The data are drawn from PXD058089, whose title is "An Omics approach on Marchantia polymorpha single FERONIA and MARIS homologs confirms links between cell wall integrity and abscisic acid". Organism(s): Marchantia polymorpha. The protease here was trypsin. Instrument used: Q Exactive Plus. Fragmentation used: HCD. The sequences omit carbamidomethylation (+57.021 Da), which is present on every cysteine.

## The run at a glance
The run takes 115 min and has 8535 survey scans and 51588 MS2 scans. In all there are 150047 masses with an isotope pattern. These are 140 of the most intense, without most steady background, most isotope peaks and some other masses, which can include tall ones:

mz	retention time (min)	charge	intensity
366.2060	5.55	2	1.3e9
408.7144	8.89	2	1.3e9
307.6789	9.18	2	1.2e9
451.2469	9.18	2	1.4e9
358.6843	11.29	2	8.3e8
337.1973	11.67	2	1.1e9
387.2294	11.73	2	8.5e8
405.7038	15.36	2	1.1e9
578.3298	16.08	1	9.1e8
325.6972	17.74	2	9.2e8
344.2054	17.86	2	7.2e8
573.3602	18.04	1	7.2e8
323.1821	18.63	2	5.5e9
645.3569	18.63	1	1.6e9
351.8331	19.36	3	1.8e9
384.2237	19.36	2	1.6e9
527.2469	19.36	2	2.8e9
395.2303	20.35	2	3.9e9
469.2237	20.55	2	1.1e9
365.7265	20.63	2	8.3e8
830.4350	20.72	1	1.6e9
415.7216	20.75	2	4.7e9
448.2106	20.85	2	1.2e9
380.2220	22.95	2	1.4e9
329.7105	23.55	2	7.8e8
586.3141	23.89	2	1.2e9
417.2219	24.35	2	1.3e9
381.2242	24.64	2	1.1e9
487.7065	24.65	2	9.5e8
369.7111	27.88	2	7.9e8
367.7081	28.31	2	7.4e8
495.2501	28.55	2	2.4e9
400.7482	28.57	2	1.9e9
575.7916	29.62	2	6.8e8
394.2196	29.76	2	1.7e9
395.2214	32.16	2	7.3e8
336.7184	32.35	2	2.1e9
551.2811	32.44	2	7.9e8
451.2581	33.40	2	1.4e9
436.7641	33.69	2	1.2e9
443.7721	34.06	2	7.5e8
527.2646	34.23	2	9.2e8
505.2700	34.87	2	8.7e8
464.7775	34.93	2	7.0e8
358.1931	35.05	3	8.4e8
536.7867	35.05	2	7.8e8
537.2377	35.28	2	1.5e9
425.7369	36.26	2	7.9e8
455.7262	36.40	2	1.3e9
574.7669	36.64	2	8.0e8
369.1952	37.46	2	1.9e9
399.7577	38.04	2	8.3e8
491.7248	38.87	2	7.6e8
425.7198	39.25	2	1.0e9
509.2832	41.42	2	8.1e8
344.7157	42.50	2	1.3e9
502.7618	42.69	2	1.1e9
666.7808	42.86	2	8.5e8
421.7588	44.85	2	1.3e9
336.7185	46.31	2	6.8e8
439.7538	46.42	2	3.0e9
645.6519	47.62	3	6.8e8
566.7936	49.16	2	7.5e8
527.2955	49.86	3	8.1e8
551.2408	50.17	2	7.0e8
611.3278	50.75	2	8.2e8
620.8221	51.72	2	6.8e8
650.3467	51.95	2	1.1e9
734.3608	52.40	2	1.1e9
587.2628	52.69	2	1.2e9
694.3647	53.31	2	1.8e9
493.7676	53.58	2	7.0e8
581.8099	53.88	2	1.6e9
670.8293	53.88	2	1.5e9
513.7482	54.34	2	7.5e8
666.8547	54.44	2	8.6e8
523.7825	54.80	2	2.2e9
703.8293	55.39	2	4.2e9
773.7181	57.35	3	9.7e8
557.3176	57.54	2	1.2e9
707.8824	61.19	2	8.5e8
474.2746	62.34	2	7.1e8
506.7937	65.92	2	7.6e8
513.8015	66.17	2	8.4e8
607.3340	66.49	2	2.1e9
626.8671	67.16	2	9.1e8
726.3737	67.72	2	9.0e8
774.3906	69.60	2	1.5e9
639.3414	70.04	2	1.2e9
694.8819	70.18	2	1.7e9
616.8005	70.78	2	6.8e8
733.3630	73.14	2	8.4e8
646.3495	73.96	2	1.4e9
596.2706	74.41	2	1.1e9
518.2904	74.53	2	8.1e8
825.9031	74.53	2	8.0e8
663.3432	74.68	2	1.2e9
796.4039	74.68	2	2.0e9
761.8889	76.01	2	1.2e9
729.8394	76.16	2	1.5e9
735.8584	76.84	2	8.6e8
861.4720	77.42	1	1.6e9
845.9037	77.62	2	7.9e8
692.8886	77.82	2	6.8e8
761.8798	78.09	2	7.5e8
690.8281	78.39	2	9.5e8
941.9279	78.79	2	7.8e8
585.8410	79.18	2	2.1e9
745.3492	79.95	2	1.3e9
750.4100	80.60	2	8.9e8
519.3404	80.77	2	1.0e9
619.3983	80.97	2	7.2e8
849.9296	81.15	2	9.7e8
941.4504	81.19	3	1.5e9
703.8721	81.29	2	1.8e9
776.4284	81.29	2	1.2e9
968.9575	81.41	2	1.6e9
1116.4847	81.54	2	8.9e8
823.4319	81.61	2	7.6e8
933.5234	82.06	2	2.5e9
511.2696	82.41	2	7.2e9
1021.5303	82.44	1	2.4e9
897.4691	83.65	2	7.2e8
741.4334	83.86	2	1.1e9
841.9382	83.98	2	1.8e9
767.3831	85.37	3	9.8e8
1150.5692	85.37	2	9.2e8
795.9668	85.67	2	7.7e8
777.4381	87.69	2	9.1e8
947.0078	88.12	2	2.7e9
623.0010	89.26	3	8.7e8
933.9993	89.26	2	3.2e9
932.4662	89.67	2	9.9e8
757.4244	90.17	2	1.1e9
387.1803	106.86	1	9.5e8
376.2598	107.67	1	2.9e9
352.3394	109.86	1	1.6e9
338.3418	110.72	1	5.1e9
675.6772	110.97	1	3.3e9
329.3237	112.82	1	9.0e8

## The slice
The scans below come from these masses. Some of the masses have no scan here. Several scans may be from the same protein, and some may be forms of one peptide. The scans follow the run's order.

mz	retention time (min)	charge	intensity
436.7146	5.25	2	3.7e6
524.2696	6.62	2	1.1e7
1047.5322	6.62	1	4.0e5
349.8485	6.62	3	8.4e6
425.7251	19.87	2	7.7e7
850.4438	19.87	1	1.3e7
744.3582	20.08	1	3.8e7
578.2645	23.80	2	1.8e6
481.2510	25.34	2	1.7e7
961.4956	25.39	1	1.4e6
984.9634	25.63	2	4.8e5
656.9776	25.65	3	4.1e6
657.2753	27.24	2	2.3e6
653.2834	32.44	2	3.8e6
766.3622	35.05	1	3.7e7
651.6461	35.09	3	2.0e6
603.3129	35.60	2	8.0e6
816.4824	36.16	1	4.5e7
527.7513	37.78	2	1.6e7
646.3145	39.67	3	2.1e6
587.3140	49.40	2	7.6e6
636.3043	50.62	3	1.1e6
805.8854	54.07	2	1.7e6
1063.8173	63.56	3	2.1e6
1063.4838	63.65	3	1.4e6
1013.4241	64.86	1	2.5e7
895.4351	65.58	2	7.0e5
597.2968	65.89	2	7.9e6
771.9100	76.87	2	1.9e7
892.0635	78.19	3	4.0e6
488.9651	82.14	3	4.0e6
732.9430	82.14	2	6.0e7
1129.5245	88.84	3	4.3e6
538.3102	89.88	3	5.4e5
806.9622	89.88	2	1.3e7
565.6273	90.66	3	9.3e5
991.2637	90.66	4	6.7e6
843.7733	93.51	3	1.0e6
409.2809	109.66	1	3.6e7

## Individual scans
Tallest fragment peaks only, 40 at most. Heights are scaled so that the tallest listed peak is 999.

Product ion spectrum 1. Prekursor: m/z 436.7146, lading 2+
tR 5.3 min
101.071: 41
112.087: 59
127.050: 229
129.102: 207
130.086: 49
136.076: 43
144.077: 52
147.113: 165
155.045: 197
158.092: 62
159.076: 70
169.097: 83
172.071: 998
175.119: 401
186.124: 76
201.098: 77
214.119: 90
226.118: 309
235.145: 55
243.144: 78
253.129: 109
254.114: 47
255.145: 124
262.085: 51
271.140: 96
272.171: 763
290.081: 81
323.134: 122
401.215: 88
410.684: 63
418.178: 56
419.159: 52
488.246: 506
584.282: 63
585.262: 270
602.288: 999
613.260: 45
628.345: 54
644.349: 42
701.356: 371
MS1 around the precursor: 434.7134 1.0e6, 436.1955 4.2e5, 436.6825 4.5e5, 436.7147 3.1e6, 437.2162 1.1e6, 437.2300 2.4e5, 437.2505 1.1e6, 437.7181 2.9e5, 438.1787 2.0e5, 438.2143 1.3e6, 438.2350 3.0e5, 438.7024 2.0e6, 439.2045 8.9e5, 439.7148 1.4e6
Peak labels: {"175.119": "y1 +R", "272.171": "y2 +P", "401.215": "y3 +E", "488.246": "y4 +S", "602.288": "y5 +N", "701.356": "y6 +V", "172.071": "b2 +GN", "271.140": "b3 +V", "158.092": "y1-NH3", "255.145": "y2-NH3", "584.282": "y5-H2O", "585.262": "y5-NH3", "155.045": "b2-NH3", "253.129": "b3-H2O", "254.114": "b3-NH3", "144.077": "a2", "243.144": "a3", "186.124": "NV-CO internal", "214.119": "NV internal", "112.087": "imm. R-NH3"}
Candidate: GNVNSEPR
Chance of being right: 99%
Other possibilities: n/a

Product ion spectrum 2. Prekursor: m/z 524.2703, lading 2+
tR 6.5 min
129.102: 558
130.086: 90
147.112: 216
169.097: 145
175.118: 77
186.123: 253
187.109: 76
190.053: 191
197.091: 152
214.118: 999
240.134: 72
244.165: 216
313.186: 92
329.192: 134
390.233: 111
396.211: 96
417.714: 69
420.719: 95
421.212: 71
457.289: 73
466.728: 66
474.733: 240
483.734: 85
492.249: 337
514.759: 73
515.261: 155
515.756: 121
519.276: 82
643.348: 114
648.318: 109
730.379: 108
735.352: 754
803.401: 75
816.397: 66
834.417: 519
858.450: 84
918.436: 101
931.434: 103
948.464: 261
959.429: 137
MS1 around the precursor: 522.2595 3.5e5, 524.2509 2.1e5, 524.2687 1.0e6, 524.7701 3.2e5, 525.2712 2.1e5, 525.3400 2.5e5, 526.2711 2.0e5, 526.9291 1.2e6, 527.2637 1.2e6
Peak labels: {"147.112": "y1 +K", "390.233": "y3 +KD", "519.276": "y4 +E", "648.318": "y5 +E", "735.352": "y6 +S", "834.417": "y7 +V", "417.714": "y7²⁺", "948.464": "y8 +N", "474.733": "y8²⁺", "214.118": "b2 +VN", "313.186": "b3 +V", "129.102": "y1-H2O", "130.086": "y1-NH3", "931.434": "y8-NH3", "197.091": "b2-NH3", "186.123": "a2", "515.261": "precursor-H2O²⁺", "515.756": "precursor-NH3²⁺", "169.097": "VS-H2O internal", "187.109": "VS internal"}
Candidate: VNVSEEKDK
Chance of being right: 99%
Other possibilities: n/a

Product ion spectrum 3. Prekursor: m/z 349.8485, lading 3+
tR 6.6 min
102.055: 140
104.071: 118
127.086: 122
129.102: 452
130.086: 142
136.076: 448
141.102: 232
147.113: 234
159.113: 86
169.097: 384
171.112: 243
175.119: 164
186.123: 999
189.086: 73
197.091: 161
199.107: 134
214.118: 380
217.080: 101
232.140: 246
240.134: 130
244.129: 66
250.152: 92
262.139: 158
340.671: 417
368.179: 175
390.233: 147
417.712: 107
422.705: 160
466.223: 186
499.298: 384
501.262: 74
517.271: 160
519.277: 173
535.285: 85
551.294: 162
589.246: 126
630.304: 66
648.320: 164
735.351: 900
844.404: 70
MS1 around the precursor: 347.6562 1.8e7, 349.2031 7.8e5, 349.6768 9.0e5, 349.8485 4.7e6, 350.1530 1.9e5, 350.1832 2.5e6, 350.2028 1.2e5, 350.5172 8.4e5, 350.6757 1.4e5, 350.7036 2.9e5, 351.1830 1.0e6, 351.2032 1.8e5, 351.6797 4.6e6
Same neutral mass as scan 2, at another charge and at about the same time. Recurring here: that scan's b2, y1, y3, y4, y5, y6 and y7²⁺.
Peak labels: {"147.113": "y1 +K", "262.139": "y2 +D", "390.233": "y3 +K", "519.277": "y4 +E", "648.320": "y5 +E", "735.351": "y6 +S", "368.179": "y6²⁺", "417.712": "y7²⁺ +V", "214.118": "b2 +VN", "129.102": "y1-H2O", "130.086": "y1-NH3", "244.129": "y2-H2O", "501.262": "y4-H2O", "630.304": "y5-H2O", "466.223": "y8-NH3²⁺", "197.091": "b2-NH3", "186.123": "a2", "189.086": "SE-CO internal", "217.080": "SE internal", "102.055": "imm. E"}
Candidate: VNVSEEKDK
Chance of being right: 99%
Other possibilities: n/a

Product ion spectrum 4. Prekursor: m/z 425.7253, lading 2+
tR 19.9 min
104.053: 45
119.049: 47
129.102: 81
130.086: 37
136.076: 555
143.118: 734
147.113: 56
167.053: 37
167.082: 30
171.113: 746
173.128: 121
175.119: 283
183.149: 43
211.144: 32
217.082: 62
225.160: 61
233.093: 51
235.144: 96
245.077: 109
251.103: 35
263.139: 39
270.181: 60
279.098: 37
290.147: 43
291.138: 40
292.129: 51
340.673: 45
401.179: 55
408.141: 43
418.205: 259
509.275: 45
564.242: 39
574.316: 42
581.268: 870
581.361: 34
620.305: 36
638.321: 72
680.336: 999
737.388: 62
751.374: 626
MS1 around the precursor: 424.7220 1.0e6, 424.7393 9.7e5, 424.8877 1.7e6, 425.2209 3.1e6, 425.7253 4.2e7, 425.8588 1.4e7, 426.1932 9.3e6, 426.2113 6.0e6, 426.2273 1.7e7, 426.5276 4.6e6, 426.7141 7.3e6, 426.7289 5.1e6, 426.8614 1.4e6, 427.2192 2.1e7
Peak labels: {"175.119": "y1 +R", "290.147": "y2 +D", "418.205": "y3 +Q", "581.268": "y4 +Y", "291.138": "y4²⁺", "680.336": "y5 +V", "340.673": "y5²⁺", "751.374": "y6 +A", "171.113": "b2 +VA", "270.181": "b3 +V", "401.179": "y3-NH3", "564.242": "y4-NH3", "143.118": "a2", "235.144": "VY-CO internal", "263.139": "VY internal", "292.129": "YQ internal", "136.076": "imm. Y"}
Candidate: VAVYQDR
Chance of being right: 99%
Other possibilities: n/a

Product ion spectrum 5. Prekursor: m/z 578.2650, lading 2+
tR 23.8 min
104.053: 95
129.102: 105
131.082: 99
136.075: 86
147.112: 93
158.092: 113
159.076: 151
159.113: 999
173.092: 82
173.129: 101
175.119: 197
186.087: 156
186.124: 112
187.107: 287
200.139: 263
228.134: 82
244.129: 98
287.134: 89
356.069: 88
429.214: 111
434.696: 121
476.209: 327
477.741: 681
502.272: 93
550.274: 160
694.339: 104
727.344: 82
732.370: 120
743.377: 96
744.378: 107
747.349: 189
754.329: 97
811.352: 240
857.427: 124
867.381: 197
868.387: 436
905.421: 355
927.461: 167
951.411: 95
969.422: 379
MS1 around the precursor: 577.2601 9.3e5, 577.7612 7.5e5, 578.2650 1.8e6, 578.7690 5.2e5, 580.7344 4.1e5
Peak labels: {"175.119": "y1 +R", "550.274": "y4 +FNN", "754.329": "y6 +GM(ox)", "811.352": "y7 +G", "969.422": "y9 +GT", "187.107": "b2 +SV", "244.129": "b3 +G", "158.092": "y1-NH3", "747.349": "y7-CH4SO", "905.421": "y9-CH4SO", "951.411": "y9-H2O", "476.209": "y9-H2O²⁺", "159.113": "a2", "131.082": "GT-CO internal", "159.076": "GT internal", "104.053": "imm. M"}
Candidate: SVGTGGM(ox)FNNR
Chance of being right: 99%
Other possibilities: n/a

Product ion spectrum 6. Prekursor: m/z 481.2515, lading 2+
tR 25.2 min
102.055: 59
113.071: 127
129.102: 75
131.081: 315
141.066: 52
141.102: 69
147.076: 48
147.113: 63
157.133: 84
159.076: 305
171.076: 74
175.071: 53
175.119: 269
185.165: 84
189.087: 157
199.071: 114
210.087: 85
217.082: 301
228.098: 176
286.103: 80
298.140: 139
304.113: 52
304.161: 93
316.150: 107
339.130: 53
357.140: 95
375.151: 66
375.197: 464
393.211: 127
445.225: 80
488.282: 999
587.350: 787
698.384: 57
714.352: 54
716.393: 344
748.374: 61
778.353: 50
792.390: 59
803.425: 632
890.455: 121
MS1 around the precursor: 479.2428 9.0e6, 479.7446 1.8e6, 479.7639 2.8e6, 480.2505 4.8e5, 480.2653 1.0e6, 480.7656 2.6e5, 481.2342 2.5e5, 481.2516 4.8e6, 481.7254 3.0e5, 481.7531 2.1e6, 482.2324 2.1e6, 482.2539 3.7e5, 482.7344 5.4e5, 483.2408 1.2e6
Peak labels: {"175.119": "y1 +R", "304.161": "y2 +E", "375.197": "y3 +A", "488.282": "y4 +L", "587.350": "y5 +V", "716.393": "y6 +E", "803.425": "y7 +S", "890.455": "y8 +S", "159.076": "b2 +AS", "375.151": "b4 +SE", "698.384": "y6-H2O", "393.211": "y7-H2O²⁺", "141.066": "b2-H2O", "228.098": "b3-H2O", "357.140": "b4-H2O", "131.081": "a2", "147.076": "SS-CO internal", "175.071": "SS internal", "189.087": "SE-CO internal", "199.071": "SE-H2O internal", "217.082": "SE internal", "286.103": "SSE-H2O internal", "298.140": "SEV-H2O internal", "304.113": "SSE internal", "316.150": "SEV internal", "102.055": "imm. E"}
Candidate: ASSEVLAER
Chance of being right: 99%
Other possibilities: n/a

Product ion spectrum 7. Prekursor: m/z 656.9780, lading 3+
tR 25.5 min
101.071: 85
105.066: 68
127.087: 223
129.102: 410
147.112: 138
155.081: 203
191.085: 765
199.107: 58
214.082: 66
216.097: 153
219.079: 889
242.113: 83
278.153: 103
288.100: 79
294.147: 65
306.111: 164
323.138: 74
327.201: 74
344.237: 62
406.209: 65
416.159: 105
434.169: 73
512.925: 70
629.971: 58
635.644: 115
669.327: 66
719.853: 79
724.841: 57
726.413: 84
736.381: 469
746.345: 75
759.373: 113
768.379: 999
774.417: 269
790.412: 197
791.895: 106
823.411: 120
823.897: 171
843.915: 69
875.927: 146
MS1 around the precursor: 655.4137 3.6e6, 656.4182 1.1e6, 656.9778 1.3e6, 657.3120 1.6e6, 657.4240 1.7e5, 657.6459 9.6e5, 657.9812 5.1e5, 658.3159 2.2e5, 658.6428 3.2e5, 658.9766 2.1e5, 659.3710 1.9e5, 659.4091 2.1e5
Peak labels: {"147.112": "y1 +K", "278.153": "y2 +M", "406.209": "y3 +Q", "774.417": "y7", "669.327": "y12²⁺", "719.853": "y13²⁺ +T", "768.379": "y14²⁺ +P", "875.927": "y16²⁺ +SQ", "219.079": "b2 +M(ox)A", "306.111": "b3 +S", "434.169": "b4 +Q", "129.102": "y1-H2O", "736.381": "y14-CH4SO²⁺", "759.373": "y14-H2O²⁺", "823.411": "y15-H2O²⁺", "823.897": "y15-NH3²⁺", "155.081": "b2-CH4SO", "242.113": "b3-CH4SO", "288.100": "b3-H2O", "416.159": "b4-H2O", "191.085": "a2", "635.644": "precursor-CH4SO³⁺", "199.107": "PT internal", "216.097": "SQ internal", "101.071": "imm. Q"}
Candidate: M(ox)ASQPTM(ox)NSSKPATVQMK
Chance of being right: 95%
Other possibilities: n/a

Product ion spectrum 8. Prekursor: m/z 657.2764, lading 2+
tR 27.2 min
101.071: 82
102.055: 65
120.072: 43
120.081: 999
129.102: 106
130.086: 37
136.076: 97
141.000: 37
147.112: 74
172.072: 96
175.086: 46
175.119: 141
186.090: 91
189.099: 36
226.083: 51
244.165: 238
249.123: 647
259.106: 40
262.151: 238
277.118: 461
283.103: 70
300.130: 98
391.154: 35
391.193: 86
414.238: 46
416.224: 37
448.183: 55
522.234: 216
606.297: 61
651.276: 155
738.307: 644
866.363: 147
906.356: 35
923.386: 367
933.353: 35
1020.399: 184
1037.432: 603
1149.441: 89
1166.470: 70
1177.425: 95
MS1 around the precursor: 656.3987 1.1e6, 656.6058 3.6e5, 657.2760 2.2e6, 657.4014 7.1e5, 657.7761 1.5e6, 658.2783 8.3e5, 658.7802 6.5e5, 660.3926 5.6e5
Peak labels: {"175.119": "y1 +R", "262.151": "y2 +S", "391.193": "y3 +E", "522.234": "y4 +M", "651.276": "y5 +E", "738.307": "y6 +S", "866.363": "y7 +Q", "923.386": "y8 +G", "1037.432": "y9 +N", "1166.470": "y10 +E", "277.118": "b2 +FE", "448.183": "b4 +NG", "906.356": "y8-NH3", "1020.399": "y9-NH3", "1149.441": "y10-NH3", "259.106": "b2-H2O", "249.123": "a2", "172.072": "NG internal", "300.130": "NGQ internal", "101.071": "imm. Q", "102.055": "imm. E", "120.081": "imm. F"}
Candidate: FENGQSEMESR
Chance of being right: 99%
Other possibilities: n/a

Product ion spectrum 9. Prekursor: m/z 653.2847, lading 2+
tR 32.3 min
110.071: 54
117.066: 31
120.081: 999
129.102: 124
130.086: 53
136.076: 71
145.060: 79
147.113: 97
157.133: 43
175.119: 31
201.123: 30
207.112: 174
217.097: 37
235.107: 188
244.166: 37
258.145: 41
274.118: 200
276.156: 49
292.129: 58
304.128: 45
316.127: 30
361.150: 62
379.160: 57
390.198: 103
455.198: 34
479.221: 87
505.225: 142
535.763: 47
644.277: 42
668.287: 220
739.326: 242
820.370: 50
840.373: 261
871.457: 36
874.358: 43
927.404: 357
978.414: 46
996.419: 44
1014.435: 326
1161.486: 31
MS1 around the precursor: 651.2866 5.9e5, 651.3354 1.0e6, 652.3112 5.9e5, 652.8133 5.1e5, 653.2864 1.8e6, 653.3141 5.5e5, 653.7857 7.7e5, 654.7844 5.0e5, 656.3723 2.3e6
Peak labels: {"147.113": "y1 +K", "276.156": "y2 +E", "390.198": "y3 +N", "505.225": "y4 +D", "668.287": "y5 +Y", "739.326": "y6 +A", "840.373": "y7 +T", "927.404": "y8 +S", "1014.435": "y9 +S", "145.060": "b2 +GS", "292.129": "b3 +F", "379.160": "b4 +S", "129.102": "y1-H2O", "130.086": "y1-NH3", "258.145": "y2-H2O", "455.198": "y8-H2O²⁺", "996.419": "y9-H2O", "274.118": "b3-H2O", "361.150": "b4-H2O", "117.066": "a2", "644.277": "precursor-H2O²⁺", "207.112": "SF-CO internal", "217.097": "SF-H2O internal", "235.107": "SF internal", "120.081": "imm. F", "136.076": "imm. Y"}
Candidate: GSFSSTAYDNEK
Chance of being right: 99%
Other possibilities: n/a

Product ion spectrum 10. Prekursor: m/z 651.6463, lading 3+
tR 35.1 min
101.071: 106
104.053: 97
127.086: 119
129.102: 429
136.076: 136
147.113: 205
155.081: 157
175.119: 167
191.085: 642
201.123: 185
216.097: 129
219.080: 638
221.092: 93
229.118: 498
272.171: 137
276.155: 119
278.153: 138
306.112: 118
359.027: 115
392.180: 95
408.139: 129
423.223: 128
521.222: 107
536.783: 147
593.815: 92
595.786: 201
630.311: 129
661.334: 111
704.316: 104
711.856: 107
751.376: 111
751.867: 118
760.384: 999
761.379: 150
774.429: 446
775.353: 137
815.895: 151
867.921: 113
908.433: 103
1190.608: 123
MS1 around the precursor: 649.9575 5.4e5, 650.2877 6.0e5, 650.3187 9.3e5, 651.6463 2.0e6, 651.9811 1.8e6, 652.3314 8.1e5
Compared with scan 7, this peptide measures about 16.00 Da lighter. The peaks in common include scan 7's b2, b3, y1 and y2. Shifted by that mass, divided by the ion's charge: that scan's y12²⁺ to 661.334, y13²⁺ to 711.856, y14²⁺ to 760.384, y16²⁺ to 867.921.
Peak labels: {"147.113": "y1 +K", "278.153": "y2 +M", "1190.608": "y11", "661.334": "y12²⁺ +M", "711.856": "y13²⁺ +T", "760.384": "y14²⁺ +P", "867.921": "y16²⁺ +SQ", "219.080": "b2 +M(ox)A", "306.112": "b3 +S", "129.102": "y1-H2O", "751.376": "y14-H2O²⁺", "751.867": "y14-NH3²⁺", "815.895": "y15-NH3²⁺", "155.081": "b2-CH4SO", "191.085": "a2", "630.311": "precursor-CH4SO³⁺", "201.123": "TV internal", "216.097": "SQ internal", "101.071": "imm. Q", "104.053": "imm. M"}
Candidate: M(ox)ASQPTMNSSKPATVQMK
Chance of being right: 99%
Other possibilities: n/a

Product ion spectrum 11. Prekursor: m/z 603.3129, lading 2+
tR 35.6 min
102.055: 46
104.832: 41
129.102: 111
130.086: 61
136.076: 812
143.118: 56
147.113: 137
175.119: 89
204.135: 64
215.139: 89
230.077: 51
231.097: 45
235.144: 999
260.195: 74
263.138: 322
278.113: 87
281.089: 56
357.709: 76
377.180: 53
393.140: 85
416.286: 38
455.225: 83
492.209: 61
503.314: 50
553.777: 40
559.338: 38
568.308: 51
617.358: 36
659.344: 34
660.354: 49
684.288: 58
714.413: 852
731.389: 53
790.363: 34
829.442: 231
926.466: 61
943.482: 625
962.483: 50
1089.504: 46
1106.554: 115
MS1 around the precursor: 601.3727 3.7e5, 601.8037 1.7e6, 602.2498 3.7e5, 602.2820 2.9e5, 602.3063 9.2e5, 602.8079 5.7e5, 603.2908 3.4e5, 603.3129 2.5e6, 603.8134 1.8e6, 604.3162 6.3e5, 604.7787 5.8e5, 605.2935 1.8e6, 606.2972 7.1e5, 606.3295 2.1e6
Peak labels: {"147.113": "y1 +K", "260.195": "y2 +I", "416.286": "y4 +GV", "503.314": "y5 +S", "617.358": "y6 +N", "714.413": "y7 +P", "357.709": "y7²⁺", "829.442": "y8 +D", "943.482": "y9 +N", "1106.554": "y10 +Y", "553.777": "y10²⁺", "263.138": "b2 +VY", "377.180": "b3 +N", "492.209": "b4 +D", "129.102": "y1-H2O", "130.086": "y1-NH3", "926.466": "y9-NH3", "1089.504": "y10-NH3", "235.144": "a2", "230.077": "ND internal", "278.113": "YN internal", "393.140": "YND internal", "455.225": "PNSGV internal", "568.308": "PNSGVI internal", "136.076": "imm. Y"}
Candidate: VYNDPNSGVIK
Chance of being right: 99%
Other possibilities: n/a

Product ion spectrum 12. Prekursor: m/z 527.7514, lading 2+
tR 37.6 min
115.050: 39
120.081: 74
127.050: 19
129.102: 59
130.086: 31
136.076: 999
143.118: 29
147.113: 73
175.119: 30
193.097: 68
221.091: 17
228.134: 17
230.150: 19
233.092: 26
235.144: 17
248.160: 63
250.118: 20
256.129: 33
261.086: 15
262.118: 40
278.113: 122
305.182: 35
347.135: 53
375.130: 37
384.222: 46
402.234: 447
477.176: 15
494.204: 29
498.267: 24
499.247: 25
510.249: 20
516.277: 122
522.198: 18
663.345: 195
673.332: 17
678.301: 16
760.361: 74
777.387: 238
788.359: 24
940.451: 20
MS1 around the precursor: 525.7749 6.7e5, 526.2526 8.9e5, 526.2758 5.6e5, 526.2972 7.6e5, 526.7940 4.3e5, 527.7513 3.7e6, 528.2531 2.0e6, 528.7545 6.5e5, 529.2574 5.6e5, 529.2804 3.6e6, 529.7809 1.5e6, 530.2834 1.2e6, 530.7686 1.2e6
Peak labels: {"147.113": "y1 +K", "248.160": "y2 +T", "305.182": "y3 +G", "402.234": "y4 +P", "516.277": "y5 +N", "663.345": "y6 +F", "777.387": "y7 +N", "940.451": "y8 +Y", "115.050": "b2 +GG", "278.113": "b3 +Y", "129.102": "y1-H2O", "130.086": "y1-NH3", "230.150": "y2-H2O", "384.222": "y4-H2O", "498.267": "y5-H2O", "760.361": "y7-NH3", "375.130": "b4-NH3", "522.198": "b5-NH3", "250.118": "a3", "193.097": "GY-CO internal", "221.091": "GY internal", "256.129": "PGT internal", "262.118": "NF internal", "120.081": "imm. F", "136.076": "imm. Y"}
Candidate: GGYNFNPGTK
Chance of being right: 99%
Other possibilities: n/a

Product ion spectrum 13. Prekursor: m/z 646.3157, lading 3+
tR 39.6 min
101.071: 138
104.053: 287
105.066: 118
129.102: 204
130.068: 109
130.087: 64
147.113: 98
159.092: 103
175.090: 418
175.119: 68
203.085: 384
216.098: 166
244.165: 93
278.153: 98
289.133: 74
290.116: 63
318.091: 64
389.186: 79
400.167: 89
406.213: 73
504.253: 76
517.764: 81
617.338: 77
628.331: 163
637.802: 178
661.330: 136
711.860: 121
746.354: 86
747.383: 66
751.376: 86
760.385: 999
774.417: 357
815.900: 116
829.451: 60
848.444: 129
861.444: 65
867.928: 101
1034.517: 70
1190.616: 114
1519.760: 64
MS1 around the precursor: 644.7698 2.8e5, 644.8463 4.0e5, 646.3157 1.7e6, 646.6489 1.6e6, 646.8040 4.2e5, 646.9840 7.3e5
Compared with scan 10, the neutral mass is about 15.99 Da lighter. Shared peaks include scan 10's y1, y2, y11, y12²⁺, y13²⁺, y14²⁺ and y16²⁺. Moved by the same mass: scan 10's b2 to 203.085, b3 to 290.116.
Peak labels: {"147.113": "y1 +K", "278.153": "y2 +M", "406.213": "y3 +Q", "774.417": "y7", "1190.616": "y11", "661.330": "y12²⁺ +M", "711.860": "y13²⁺ +T", "1519.760": "y14 +P", "760.385": "y14²⁺", "867.928": "y16²⁺ +SQ", "203.085": "b2 +MA", "290.116": "b3 +S", "129.102": "y1-H2O", "130.087": "y1-NH3", "389.186": "y3-NH3", "751.376": "y14-H2O²⁺", "815.900": "y15-NH3²⁺", "400.167": "b4-H2O", "175.090": "a2", "216.098": "SQ internal", "101.071": "imm. Q", "104.053": "imm. M"}
Candidate: MASQPTMNSSKPATVQMK
Chance of being right: 99%
Other possibilities: n/a

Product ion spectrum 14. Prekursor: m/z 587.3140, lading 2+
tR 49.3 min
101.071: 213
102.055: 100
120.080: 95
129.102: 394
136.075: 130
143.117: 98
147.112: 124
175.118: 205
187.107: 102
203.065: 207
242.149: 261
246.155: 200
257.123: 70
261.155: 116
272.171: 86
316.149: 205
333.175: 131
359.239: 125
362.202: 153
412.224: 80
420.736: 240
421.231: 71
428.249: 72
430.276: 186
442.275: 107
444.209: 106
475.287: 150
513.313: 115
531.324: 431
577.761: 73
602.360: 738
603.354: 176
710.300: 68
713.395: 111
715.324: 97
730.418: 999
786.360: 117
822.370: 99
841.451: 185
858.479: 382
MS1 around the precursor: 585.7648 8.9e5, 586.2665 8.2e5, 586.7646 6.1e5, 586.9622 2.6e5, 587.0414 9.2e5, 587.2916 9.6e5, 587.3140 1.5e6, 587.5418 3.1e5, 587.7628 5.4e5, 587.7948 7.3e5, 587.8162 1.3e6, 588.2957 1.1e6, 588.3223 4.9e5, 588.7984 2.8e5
Peak labels: {"175.118": "y1 +R", "246.155": "y2 +A", "359.239": "y3 +L", "430.276": "y4 +A", "531.324": "y5 +T", "602.360": "y6 +A", "730.418": "y7 +Q", "858.479": "y8 +Q", "203.065": "b2 +SD", "316.149": "b3 +L", "444.209": "b4 +Q", "513.313": "y5-H2O", "713.395": "y7-NH3", "841.451": "y8-NH3", "420.736": "y8-H2O²⁺", "421.231": "y8-NH3²⁺", "242.149": "LQ internal", "257.123": "QQ internal", "101.071": "imm. Q"}
Candidate: SDLQQATALAR
Chance of being right: 99%
Other possibilities: n/a

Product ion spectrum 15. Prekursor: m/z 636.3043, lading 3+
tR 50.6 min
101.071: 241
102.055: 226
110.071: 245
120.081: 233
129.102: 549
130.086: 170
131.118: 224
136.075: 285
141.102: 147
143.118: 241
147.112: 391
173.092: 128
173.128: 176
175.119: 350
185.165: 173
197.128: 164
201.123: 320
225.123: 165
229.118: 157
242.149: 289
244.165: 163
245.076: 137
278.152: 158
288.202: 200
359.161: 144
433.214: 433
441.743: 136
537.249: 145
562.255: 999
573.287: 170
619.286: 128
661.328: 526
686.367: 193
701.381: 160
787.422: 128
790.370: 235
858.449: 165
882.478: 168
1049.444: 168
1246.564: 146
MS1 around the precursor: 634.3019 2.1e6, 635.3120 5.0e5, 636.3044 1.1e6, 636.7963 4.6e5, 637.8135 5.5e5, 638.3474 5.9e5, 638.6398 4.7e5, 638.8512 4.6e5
Peak labels: {"175.119": "y1 +R", "433.214": "y4 +SNG", "562.255": "y5 +E", "661.328": "y6 +V", "790.370": "y7 +E", "1049.444": "y10 +GSD", "573.287": "b5", "686.367": "b6 +I", "787.422": "b7 +T", "858.449": "b8 +A", "1246.564": "b12", "102.055": "imm. E"}
Candidate: KSLEDITAGSDEVESNGR
Chance of being right: 99%
Other possibilities: n/a

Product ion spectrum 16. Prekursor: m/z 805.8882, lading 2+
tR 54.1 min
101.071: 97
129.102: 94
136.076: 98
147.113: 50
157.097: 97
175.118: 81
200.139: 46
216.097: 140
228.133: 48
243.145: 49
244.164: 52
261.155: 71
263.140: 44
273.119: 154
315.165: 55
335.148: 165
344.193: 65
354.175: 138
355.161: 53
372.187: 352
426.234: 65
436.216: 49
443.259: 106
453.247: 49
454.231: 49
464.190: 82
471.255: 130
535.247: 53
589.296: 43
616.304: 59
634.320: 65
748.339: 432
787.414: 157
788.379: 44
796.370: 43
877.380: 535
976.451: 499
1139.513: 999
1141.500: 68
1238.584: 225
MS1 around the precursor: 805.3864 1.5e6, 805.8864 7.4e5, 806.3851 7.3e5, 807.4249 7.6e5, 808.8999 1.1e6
Peak labels: {"175.118": "y1 +R", "335.148": "y2 +C", "464.190": "y3 +E", "748.339": "y6 +GNI", "877.380": "y7 +E", "976.451": "y8 +V", "1139.513": "y9 +Y", "1238.584": "y10 +V", "157.097": "b2 +VG", "372.187": "b4 +SQ", "471.255": "b5 +V", "634.320": "b6 +Y", "354.175": "b4-H2O", "355.161": "b4-NH3", "453.247": "b5-H2O", "454.231": "b5-NH3", "616.304": "b6-H2O", "129.102": "a2", "344.193": "a4", "443.259": "a5", "200.139": "QV-CO internal", "216.097": "SQ internal", "228.133": "QV internal", "263.140": "VY internal", "273.119": "GSQ internal", "315.165": "SQV internal", "101.071": "imm. Q", "136.076": "imm. Y"}
Candidate: VGSQVYVEGNIECR isolated at M+1
Chance of being right: 99%
Other possibilities: n/a

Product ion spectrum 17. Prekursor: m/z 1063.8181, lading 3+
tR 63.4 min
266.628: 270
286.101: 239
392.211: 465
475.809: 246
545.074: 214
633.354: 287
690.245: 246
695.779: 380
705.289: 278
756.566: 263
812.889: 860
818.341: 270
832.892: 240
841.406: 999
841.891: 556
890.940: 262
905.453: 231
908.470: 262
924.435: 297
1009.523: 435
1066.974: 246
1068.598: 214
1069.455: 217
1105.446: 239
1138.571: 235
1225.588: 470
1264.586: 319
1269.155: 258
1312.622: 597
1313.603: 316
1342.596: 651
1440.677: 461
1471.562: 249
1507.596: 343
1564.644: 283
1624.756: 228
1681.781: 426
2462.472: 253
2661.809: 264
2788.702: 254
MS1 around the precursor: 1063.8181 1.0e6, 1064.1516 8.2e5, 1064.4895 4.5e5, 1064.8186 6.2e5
Peak labels: {"392.211": "y4", "633.354": "y6 +QL", "908.470": "y8 +FQ", "1009.523": "y9 +T", "1138.571": "y10 +E", "1225.588": "y11 +S", "1312.622": "y12 +S", "1440.677": "y14 +GA", "1624.756": "y16 +PS", "812.889": "y16²⁺", "1681.781": "y17 +G", "841.406": "y17²⁺", "890.940": "y18²⁺ +V", "690.245": "b6", "818.341": "b7 +K", "1105.446": "b10 +ASE", "1507.596": "b14", "1564.644": "b15 +G", "832.892": "y17-NH3²⁺", "286.101": "b3-H2O", "695.779": "b13-H2O²⁺"}
Candidate: SSEEQEKASESESVGPSGASSETFQQLSGTK isolated at M+1
Chance of being right: 99%
Other possibilities: n/a

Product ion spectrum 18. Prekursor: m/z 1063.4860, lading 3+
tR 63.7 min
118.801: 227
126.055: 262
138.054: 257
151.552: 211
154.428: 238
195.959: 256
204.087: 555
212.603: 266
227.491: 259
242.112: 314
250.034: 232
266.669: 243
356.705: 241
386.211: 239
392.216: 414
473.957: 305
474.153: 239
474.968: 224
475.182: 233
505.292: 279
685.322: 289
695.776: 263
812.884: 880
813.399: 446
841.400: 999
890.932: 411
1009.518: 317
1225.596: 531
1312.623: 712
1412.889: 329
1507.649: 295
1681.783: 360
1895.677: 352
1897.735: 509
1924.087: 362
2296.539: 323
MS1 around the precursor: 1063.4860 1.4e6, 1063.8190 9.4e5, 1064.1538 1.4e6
Peak labels: {"392.216": "y4", "505.292": "y5 +L", "1009.518": "y9", "1225.596": "y11 +SE", "1312.623": "y12 +S", "812.884": "y16²⁺", "1681.783": "y17 +G", "841.400": "y17²⁺", "890.932": "y18²⁺ +V", "695.776": "b13-H2O²⁺", "242.112": "GPS internal"}
Candidate: SSEEQEKASESESVGPSGASSETFQQLSGTK
Chance of being right: 90%
Other possibilities: n/a

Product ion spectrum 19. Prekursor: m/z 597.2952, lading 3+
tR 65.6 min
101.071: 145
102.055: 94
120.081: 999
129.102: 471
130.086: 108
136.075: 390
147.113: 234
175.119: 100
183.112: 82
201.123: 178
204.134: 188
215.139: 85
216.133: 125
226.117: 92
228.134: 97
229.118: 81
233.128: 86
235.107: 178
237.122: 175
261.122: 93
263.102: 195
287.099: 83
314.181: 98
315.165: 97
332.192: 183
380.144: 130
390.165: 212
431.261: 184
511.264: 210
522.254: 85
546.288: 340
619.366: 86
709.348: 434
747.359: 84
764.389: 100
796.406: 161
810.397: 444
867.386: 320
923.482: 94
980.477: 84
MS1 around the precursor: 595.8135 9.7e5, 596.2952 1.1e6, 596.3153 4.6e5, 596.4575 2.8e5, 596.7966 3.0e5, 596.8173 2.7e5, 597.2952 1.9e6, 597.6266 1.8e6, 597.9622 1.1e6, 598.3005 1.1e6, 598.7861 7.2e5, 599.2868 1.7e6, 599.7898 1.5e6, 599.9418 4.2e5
Peak labels: {"147.113": "y1 +K", "204.134": "y2 +G", "332.192": "y3 +Q", "431.261": "y4 +V", "216.133": "y4²⁺", "546.288": "y5 +D", "709.348": "y6 +Y", "810.397": "y7 +T", "923.482": "y8 +I", "764.389": "y13²⁺", "263.102": "b2 +FD", "867.386": "b7", "980.477": "b8 +I", "129.102": "y1-H2O", "130.086": "y1-NH3", "314.181": "y3-H2O", "315.165": "y3-NH3", "235.107": "a2", "215.139": "IT internal", "228.134": "VQ internal", "233.128": "PY-CO internal", "261.122": "PY internal", "380.144": "TYD internal", "390.165": "PYE internal", "101.071": "imm. Q", "102.055": "imm. E", "120.081": "imm. F", "136.075": "imm. Y"}
Candidate: FDSKPYEITYDVQGK
Chance of being right: 99%
Other possibilities: n/a

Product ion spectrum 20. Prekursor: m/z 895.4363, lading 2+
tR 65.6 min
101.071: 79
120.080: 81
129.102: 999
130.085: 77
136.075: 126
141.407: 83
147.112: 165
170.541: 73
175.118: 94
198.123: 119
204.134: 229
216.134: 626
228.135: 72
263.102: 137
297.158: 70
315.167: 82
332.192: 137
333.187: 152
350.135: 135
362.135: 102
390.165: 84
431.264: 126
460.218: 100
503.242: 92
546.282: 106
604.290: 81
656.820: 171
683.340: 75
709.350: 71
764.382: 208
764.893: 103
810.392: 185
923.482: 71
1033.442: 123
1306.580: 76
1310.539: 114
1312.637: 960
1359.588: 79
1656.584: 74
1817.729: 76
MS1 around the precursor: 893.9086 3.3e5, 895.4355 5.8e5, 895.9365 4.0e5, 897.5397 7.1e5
The same neutral mass as scan 19, at another charge and at about the same time. The peaks in common include scan 19's y2, y3, y4, y5, y6, y7, y8 and y13²⁺.
Peak labels: {"147.112": "y1 +K", "204.134": "y2 +G", "332.192": "y3 +Q", "431.264": "y4 +V", "546.282": "y5 +D", "709.350": "y6 +Y", "810.392": "y7 +T", "923.482": "y8 +I", "1312.637": "y11 +PYE", "656.820": "y11²⁺", "764.382": "y13²⁺ +SK", "263.102": "b2 +FD", "350.135": "b3 +S", "1359.588": "b11", "129.102": "y1-H2O", "130.085": "y1-NH3", "315.167": "y3-NH3", "460.218": "b4-H2O", "198.123": "SK-H2O internal", "216.134": "SK internal", "228.135": "VQ internal", "390.165": "PYE internal", "101.071": "imm. Q", "120.080": "imm. F", "136.075": "imm. Y"}
Candidate: FDSKPYEITYDVQGK
Chance of being right: 99%
Other possibilities: n/a

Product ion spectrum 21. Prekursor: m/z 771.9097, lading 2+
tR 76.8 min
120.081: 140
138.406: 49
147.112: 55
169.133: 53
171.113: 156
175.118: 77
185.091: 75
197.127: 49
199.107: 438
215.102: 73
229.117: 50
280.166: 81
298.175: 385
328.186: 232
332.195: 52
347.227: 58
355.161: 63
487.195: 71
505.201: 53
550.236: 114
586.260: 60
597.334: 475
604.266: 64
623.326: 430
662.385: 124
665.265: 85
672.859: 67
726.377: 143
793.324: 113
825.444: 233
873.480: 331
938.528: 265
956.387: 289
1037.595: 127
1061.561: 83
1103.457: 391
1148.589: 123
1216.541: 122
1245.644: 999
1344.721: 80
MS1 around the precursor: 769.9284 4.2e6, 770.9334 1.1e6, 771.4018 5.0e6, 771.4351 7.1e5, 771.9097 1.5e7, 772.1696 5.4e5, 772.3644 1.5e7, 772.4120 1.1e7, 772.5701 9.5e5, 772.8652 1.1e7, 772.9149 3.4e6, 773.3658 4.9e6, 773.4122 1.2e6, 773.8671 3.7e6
Peak labels: {"147.112": "y1 +K", "347.227": "y3 +SI", "662.385": "y6 +PFA", "873.480": "y8 +PN", "1061.561": "y10 +ST", "1148.589": "y11 +S", "1245.644": "y12 +P", "623.326": "y12²⁺", "1344.721": "y13 +V", "672.859": "y13²⁺", "199.107": "b2 +TP", "298.175": "b3 +V", "280.166": "b3-H2O", "171.113": "a2", "169.133": "PV-CO internal", "185.091": "PS internal", "197.127": "PV internal", "120.081": "imm. F"}
Candidate: TPVPSSTPNPFASIK
Chance of being right: 99%
Other possibilities: n/a

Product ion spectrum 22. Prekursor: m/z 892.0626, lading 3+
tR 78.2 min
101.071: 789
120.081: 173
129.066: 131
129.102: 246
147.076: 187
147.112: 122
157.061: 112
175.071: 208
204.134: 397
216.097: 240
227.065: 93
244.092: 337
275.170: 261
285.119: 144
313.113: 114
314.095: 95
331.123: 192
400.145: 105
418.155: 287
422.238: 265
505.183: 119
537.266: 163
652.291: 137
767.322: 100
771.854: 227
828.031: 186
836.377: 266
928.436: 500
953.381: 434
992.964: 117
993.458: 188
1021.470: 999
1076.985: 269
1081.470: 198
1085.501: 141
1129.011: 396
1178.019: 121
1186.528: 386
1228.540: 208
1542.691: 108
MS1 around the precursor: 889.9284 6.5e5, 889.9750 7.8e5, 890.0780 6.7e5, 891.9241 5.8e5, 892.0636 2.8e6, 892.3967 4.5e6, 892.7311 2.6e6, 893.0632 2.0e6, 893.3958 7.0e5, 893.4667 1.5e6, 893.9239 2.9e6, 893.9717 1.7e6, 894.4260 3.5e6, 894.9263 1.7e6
Peak labels: {"147.112": "y1 +K", "204.134": "y2 +G", "275.170": "y3 +A", "422.238": "y4 +F", "537.266": "y5 +D", "652.291": "y6 +D", "767.322": "y7 +D", "953.381": "y9 +GE", "1081.470": "y10 +K", "1228.540": "y11 +F", "1542.691": "y14 +SNL", "771.854": "y14²⁺", "836.377": "y15²⁺ +E", "928.436": "y17²⁺ +AL", "992.964": "y18²⁺ +E", "1021.470": "y19²⁺ +G", "1085.501": "y20²⁺ +Q", "1129.011": "y21²⁺ +S", "1186.528": "y22²⁺ +D", "175.071": "b2 +SS", "418.155": "b4 +QD", "505.183": "b5 +S", "129.102": "y1-H2O", "1076.985": "y20-NH3²⁺", "1178.019": "y22-NH3²⁺", "157.061": "b2-H2O", "285.119": "b3-H2O", "400.145": "b4-H2O", "147.076": "a2", "129.066": "AG internal", "216.097": "SQ internal", "244.092": "QD internal", "313.113": "SQD-H2O internal", "331.123": "SQD internal", "101.071": "imm. Q", "120.081": "imm. F", "993.458": "y18²⁺ iso1"}
Candidate: SSQDSQGEALESNLFKGEDDDFAGK
Chance of being right: 99%
Other possibilities: n/a

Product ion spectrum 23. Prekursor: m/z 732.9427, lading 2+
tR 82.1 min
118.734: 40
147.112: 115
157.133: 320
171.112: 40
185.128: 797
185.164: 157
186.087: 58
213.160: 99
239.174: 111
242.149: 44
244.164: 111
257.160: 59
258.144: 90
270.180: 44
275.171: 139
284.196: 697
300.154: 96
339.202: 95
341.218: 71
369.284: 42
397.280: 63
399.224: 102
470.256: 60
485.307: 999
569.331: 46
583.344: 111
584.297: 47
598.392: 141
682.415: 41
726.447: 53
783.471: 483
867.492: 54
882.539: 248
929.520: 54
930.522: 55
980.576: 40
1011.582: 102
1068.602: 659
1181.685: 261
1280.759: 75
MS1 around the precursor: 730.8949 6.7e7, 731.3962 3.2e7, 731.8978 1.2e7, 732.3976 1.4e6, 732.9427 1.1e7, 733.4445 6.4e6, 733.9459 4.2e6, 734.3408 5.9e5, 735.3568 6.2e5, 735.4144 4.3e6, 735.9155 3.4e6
Peak labels: {"147.112": "y1 +K", "275.171": "y2 +Q", "485.307": "y4 +PI", "598.392": "y5 +L", "726.447": "y6 +Q", "783.471": "y7 +G", "882.539": "y8 +V", "1011.582": "y9 +E", "1068.602": "y10 +G", "1181.685": "y11 +L", "1280.759": "y12 +V", "185.128": "b2 +AI", "284.196": "b3 +V", "397.280": "b4 +L", "583.344": "b6 +GE", "682.415": "b7 +V", "867.492": "b9 +GQ", "980.576": "b10 +L", "257.160": "y2-H2O", "258.144": "y2-NH3", "157.133": "a2", "369.284": "a4", "171.112": "LG internal", "185.164": "IV-CO internal", "186.087": "GQ internal", "213.160": "IV internal", "242.149": "QL internal", "270.180": "VLG internal", "300.154": "LGE internal", "339.202": "QLP internal", "399.224": "VLGE internal"}
Candidate: AIVLGEVGQLPIQK
Chance of being right: 99%
Other possibilities: n/a

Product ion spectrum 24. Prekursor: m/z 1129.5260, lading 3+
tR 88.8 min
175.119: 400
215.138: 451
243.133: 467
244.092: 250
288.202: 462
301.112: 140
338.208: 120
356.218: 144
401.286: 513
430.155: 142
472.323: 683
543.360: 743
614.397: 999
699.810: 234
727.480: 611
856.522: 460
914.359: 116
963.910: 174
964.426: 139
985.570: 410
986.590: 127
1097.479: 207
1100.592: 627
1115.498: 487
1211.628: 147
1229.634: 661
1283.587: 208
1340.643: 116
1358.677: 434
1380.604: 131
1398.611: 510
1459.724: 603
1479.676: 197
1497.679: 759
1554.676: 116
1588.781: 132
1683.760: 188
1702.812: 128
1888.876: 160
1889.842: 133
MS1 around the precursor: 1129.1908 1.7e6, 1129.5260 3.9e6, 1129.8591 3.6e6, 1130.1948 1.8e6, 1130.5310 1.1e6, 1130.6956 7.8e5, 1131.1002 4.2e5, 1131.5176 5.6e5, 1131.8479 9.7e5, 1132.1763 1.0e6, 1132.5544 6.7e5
Peak labels: {"175.119": "y1 +R", "288.202": "y2 +I", "401.286": "y3 +I", "472.323": "y4 +A", "543.360": "y5 +A", "614.397": "y6 +A", "727.480": "y7 +L", "856.522": "y8 +E", "985.570": "y9 +E", "1100.592": "y10 +D", "1229.634": "y11 +E", "1358.677": "y12 +E", "1459.724": "y13 +T", "1702.812": "y15 +NE", "1888.876": "y17 +GE", "243.133": "b2 +EI", "356.218": "b3 +L", "1115.498": "b9", "1283.587": "b11 +PA", "1398.611": "b12 +D", "699.810": "b12²⁺", "1497.679": "b13 +V", "963.910": "b17²⁺", "1211.628": "y11-H2O", "338.208": "b3-H2O", "1097.479": "b9-H2O", "1380.604": "b12-H2O", "1479.676": "b13-H2O", "215.138": "a2", "244.092": "EN internal", "301.112": "GEN internal", "430.155": "GENE internal"}
Candidate: EILETYDHNPADVGENETEEDEELAAAIIR isolated at M+1
Chance of being right: 99%
Other possibilities: n/a

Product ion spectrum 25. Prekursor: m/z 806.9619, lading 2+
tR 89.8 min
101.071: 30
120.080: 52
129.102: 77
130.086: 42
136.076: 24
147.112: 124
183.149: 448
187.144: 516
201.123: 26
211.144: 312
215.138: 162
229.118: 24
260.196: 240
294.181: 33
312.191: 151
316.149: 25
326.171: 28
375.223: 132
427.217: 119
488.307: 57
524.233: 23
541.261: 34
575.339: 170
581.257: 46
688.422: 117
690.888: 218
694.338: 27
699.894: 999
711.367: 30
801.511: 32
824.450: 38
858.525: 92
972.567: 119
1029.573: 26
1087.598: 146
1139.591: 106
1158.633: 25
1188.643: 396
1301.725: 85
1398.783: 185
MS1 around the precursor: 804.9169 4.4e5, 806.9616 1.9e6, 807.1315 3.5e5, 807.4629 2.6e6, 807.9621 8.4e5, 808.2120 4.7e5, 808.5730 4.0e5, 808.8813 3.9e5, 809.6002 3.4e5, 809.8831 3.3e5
Peak labels: {"147.112": "y1 +K", "260.196": "y2 +L", "375.223": "y3 +D", "488.307": "y4 +I", "575.339": "y5 +S", "688.422": "y6 +L", "801.511": "y7 +L", "858.525": "y8 +G", "972.567": "y9 +N", "1087.598": "y10 +D", "1188.643": "y11 +T", "1301.725": "y12 +L", "1398.783": "y13 +P", "699.894": "y13²⁺", "215.138": "b2 +TL", "312.191": "b3 +P", "129.102": "y1-H2O", "130.086": "y1-NH3", "690.888": "y13-H2O²⁺", "294.181": "b3-H2O", "187.144": "a2", "183.149": "LP-CO internal", "201.123": "LS internal", "211.144": "LP internal", "229.118": "ID internal", "316.149": "SID internal", "427.217": "PLTD internal", "541.261": "PLTDN internal"}
Candidate: TLPLTDNGLLSIDLK
Chance of being right: 99%
Other possibilities: n/a

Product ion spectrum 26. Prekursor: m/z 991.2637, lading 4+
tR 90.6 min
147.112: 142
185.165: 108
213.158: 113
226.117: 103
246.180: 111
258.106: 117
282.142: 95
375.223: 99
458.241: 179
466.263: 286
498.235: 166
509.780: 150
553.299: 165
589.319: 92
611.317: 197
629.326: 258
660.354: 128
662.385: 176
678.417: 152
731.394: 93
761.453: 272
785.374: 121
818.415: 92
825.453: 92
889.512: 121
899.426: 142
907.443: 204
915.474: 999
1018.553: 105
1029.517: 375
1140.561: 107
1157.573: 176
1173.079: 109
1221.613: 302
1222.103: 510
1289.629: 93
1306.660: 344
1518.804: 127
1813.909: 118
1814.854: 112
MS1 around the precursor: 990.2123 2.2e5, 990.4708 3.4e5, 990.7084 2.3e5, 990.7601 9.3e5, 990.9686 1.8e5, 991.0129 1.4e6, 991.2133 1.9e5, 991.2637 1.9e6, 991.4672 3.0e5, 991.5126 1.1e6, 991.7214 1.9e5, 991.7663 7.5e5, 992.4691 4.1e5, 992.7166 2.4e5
Peak labels: {"147.112": "y1 +K", "246.180": "y2 +V", "375.223": "y3 +E", "589.319": "y5 +DV", "660.354": "y6 +A", "731.394": "y7 +A", "818.415": "y8 +S", "915.474": "y9 +P", "458.241": "y9²⁺", "1029.517": "y10 +N", "1157.573": "y11 +Q", "1813.909": "y18", "907.443": "y18²⁺", "1173.079": "y23²⁺", "1221.613": "y24²⁺ +P", "213.158": "b2 +LV", "678.417": "b7", "1518.804": "b15", "1140.561": "y11-NH3", "185.165": "a2", "258.106": "QE internal", "282.142": "PPS internal", "466.263": "PPSLA internal", "553.299": "PVVQE internal", "629.326": "PPSFSI internal"}
Candidate: LVPPSLAPVVQESSNPPSFSIPVSTNSAQNPSAADVEVK isolated at M+2
Chance of being right: 90%
Other possibilities: n/a

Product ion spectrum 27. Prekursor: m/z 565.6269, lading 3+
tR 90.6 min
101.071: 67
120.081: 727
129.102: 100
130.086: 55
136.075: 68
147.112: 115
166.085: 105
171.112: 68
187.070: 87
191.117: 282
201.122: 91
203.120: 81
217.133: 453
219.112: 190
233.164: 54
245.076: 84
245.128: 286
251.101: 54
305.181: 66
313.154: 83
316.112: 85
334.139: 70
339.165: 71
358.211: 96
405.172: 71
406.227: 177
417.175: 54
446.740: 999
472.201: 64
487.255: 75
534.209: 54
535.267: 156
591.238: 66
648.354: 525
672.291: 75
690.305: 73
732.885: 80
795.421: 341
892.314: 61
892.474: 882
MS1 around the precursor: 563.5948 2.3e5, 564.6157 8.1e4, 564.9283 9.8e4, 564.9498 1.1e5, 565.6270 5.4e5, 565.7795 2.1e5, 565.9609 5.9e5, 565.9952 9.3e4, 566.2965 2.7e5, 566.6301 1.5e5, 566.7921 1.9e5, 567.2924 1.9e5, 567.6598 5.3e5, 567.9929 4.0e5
Peak labels: {"147.112": "y1 +K", "305.181": "y3 +SA", "406.227": "y4 +T", "535.267": "y5 +E", "648.354": "y6 +L", "795.421": "y7 +F", "892.474": "y8 +P", "446.740": "y8²⁺", "219.112": "b2 +AF", "405.172": "b4 +AD", "690.305": "b7 +EVG", "129.102": "y1-H2O", "130.086": "y1-NH3", "201.122": "y2-NH3", "672.291": "b7-H2O", "191.117": "a2", "171.112": "GI internal", "187.070": "AD internal", "217.133": "PF-CO internal", "245.076": "DE internal", "245.128": "PF internal", "316.112": "ADE internal", "334.139": "FAD internal", "358.211": "IPF internal", "487.255": "PFLE internal", "120.081": "imm. F"}
Candidate: AFADEVGIPFLETSAK
Chance of being right: 98%
Other possibilities: n/a

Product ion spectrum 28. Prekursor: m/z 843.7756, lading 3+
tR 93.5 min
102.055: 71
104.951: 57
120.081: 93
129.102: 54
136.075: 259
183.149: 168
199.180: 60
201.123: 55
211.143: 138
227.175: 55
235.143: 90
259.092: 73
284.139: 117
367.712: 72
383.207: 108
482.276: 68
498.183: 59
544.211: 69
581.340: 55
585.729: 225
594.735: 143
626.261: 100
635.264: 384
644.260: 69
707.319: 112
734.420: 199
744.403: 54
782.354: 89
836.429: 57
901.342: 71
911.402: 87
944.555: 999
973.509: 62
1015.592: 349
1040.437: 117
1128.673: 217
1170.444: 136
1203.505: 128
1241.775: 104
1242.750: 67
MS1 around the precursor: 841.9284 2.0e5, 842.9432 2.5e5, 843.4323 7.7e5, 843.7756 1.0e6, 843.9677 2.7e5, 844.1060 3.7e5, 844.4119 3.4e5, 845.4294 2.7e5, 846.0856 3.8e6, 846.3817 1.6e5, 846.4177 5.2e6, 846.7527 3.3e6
Peak labels: {"734.420": "y6", "367.712": "y6²⁺", "944.555": "y8 +PL", "1015.592": "y9 +A", "1128.673": "y10 +L", "1241.775": "y11 +L", "644.260": "b5", "901.342": "b8 +ADA", "498.183": "b4-NH3", "1170.444": "b11-H2O", "183.149": "PL-CO internal", "199.180": "LL-CO internal", "201.123": "TV internal", "211.143": "PL internal", "227.175": "LL internal", "259.092": "EE internal", "102.055": "imm. E", "136.075": "imm. Y"}
Candidate: QQEEEADAEGTVLLAPLPLVYSR isolated at M+1
Chance of being right: 90%
Other possibilities: n/a

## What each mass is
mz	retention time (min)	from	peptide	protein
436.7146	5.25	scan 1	GNVNSEPR	RanBD1 domain-containing protein (A0A176W639)
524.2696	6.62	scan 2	VNVSEEKDK	RanBD1 domain-containing protein (A0A176W639)
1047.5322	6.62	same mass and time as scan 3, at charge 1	VNVSEEKDK	RanBD1 domain-containing protein (A0A176W639)
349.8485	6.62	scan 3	VNVSEEKDK	RanBD1 domain-containing protein (A0A176W639)
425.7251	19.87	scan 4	VAVYQDR	Single-stranded DNA-binding protein (A0A176W7U1)
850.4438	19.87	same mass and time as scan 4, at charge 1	VAVYQDR	Single-stranded DNA-binding protein (A0A176W7U1)
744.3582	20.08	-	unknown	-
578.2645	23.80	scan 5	SVGTGGM(ox)FNNR	Single-stranded DNA-binding protein (A0A176W7U1)
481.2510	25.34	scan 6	ASSEVLAER	RanBD1 domain-containing protein (A0A176W639)
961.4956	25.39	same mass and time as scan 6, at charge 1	ASSEVLAER	RanBD1 domain-containing protein (A0A176W639)
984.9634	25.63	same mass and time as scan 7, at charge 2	M(ox)ASQPTM(ox)NSSKPATVQMK	Uncharacterized protein (A0A176VFV6)
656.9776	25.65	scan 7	M(ox)ASQPTM(ox)NSSKPATVQMK	Uncharacterized protein (A0A176VFV6)
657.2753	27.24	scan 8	FENGQSEMESR	AAA+ ATPase domain-containing protein (A0A176WAZ9)
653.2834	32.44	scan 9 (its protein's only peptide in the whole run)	GSFSSTAYDNEK	NusB/RsmB/TIM44 domain-containing protein (A0AAF6AY55) (rests on one peptide)
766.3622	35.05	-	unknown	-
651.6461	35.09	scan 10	M(ox)ASQPTMNSSKPATVQMK	Uncharacterized protein (A0A176VFV6)
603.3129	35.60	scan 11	VYNDPNSGVIK	Single-stranded DNA-binding protein (A0A176W7U1)
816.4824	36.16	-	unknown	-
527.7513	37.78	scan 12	GGYNFNPGTK	Uncharacterized protein (A0A176VBT1)
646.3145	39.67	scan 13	MASQPTMNSSKPATVQMK	Uncharacterized protein (A0A176VFV6)
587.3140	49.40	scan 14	SDLQQATALAR	AAA+ ATPase domain-containing protein (A0A176WAZ9)
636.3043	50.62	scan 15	KSLEDITAGSDEVESNGR	AAA+ ATPase domain-containing protein (A0A176WAZ9)
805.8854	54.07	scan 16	VGSQVYVEGNIECR isolated at M+1	Single-stranded DNA-binding protein (A0A176W7U1)
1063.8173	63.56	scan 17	SSEEQEKASESESVGPSGASSETFQQLSGTK isolated at M+1	RanBD1 domain-containing protein (A0A176W639)
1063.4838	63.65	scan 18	SSEEQEKASESESVGPSGASSETFQQLSGTK	RanBD1 domain-containing protein (A0A176W639)
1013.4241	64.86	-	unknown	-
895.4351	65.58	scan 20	FDSKPYEITYDVQGK	Uncharacterized protein (A0A176VBT1)
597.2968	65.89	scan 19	FDSKPYEITYDVQGK	Uncharacterized protein (A0A176VBT1)
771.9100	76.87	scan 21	TPVPSSTPNPFASIK	RanBD1 domain-containing protein (A0A176W639)
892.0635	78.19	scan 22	SSQDSQGEALESNLFKGEDDDFAGK	AAA+ ATPase domain-containing protein (A0A176WAZ9)
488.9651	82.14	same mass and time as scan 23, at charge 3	AIVLGEVGQLPIQK	Single-stranded DNA-binding protein (A0A176W7U1)
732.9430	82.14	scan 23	AIVLGEVGQLPIQK	Single-stranded DNA-binding protein (A0A176W7U1)
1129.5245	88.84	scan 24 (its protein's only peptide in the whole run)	EILETYDHNPADVGENETEEDEELAAAIIR isolated at M+1	NusB/RsmB/TIM44 domain-containing protein (A0AAF6AY55) (rests on one peptide)
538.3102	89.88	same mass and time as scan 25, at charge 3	TLPLTDNGLLSIDLK	Uncharacterized protein (A0A176VBT1)
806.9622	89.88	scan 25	TLPLTDNGLLSIDLK	Uncharacterized protein (A0A176VBT1)
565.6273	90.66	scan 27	AFADEVGIPFLETSAK	Uncharacterized protein (A0A176VFV6)
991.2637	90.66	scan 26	LVPPSLAPVVQESSNPPSFSIPVSTNSAQNPSAADVEVK isolated at M+2	RanBD1 domain-containing protein (A0A176W639)
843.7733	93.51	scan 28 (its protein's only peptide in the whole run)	QQEEEADAEGTVLLAPLPLVYSR isolated at M+1	NusB/RsmB/TIM44 domain-containing protein (A0AAF6AY55) (rests on one peptide)
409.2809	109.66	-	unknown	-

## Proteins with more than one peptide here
- Scans 1, 2, 3, 6, 17, 18, 21 and 26: 6 peptides of RanBD1 domain-containing protein (AXG93_2175s1310, A0A176W639). These scans cover residues 42-50, 58-111, 205-235, 382-390 and 464-471 of its 526 residues.
- Scans 4, 5, 11, 16 and 23: 5 peptides of Single-stranded DNA-binding protein (AXG93_1390s1230, A0A176W7U1). These scans cover residues 112-125, 137-147, 169-175 and 186-210 of its 261 residues.
- Scans 7, 10, 13 and 27: 2 peptides of Uncharacterized protein (AXG93_1860s1430, A0A176VFV6). These scans cover residues 204-219 and 239-256 of its 268 residues.
- Scans 8, 14, 15 and 22: 4 peptides of AAA+ ATPase domain-containing protein (AXG93_4201s1410, A0A176WAZ9). These scans cover residues 87-111, 146-174 and 780-790 of its 888 residues.
- Scans 9, 24 and 28: 3 peptides of NusB/RsmB/TIM44 domain-containing protein (Mp_3g06870, A0AAF6AY55). These scans cover residues 73-84 and 152-204 of its 316 residues.
- Scans 12, 19, 20 and 25: 3 peptides of Uncharacterized protein (AXG93_2727s1350, A0A176VBT1). These scans cover residues 67-81 and 83-107 of its 168 residues.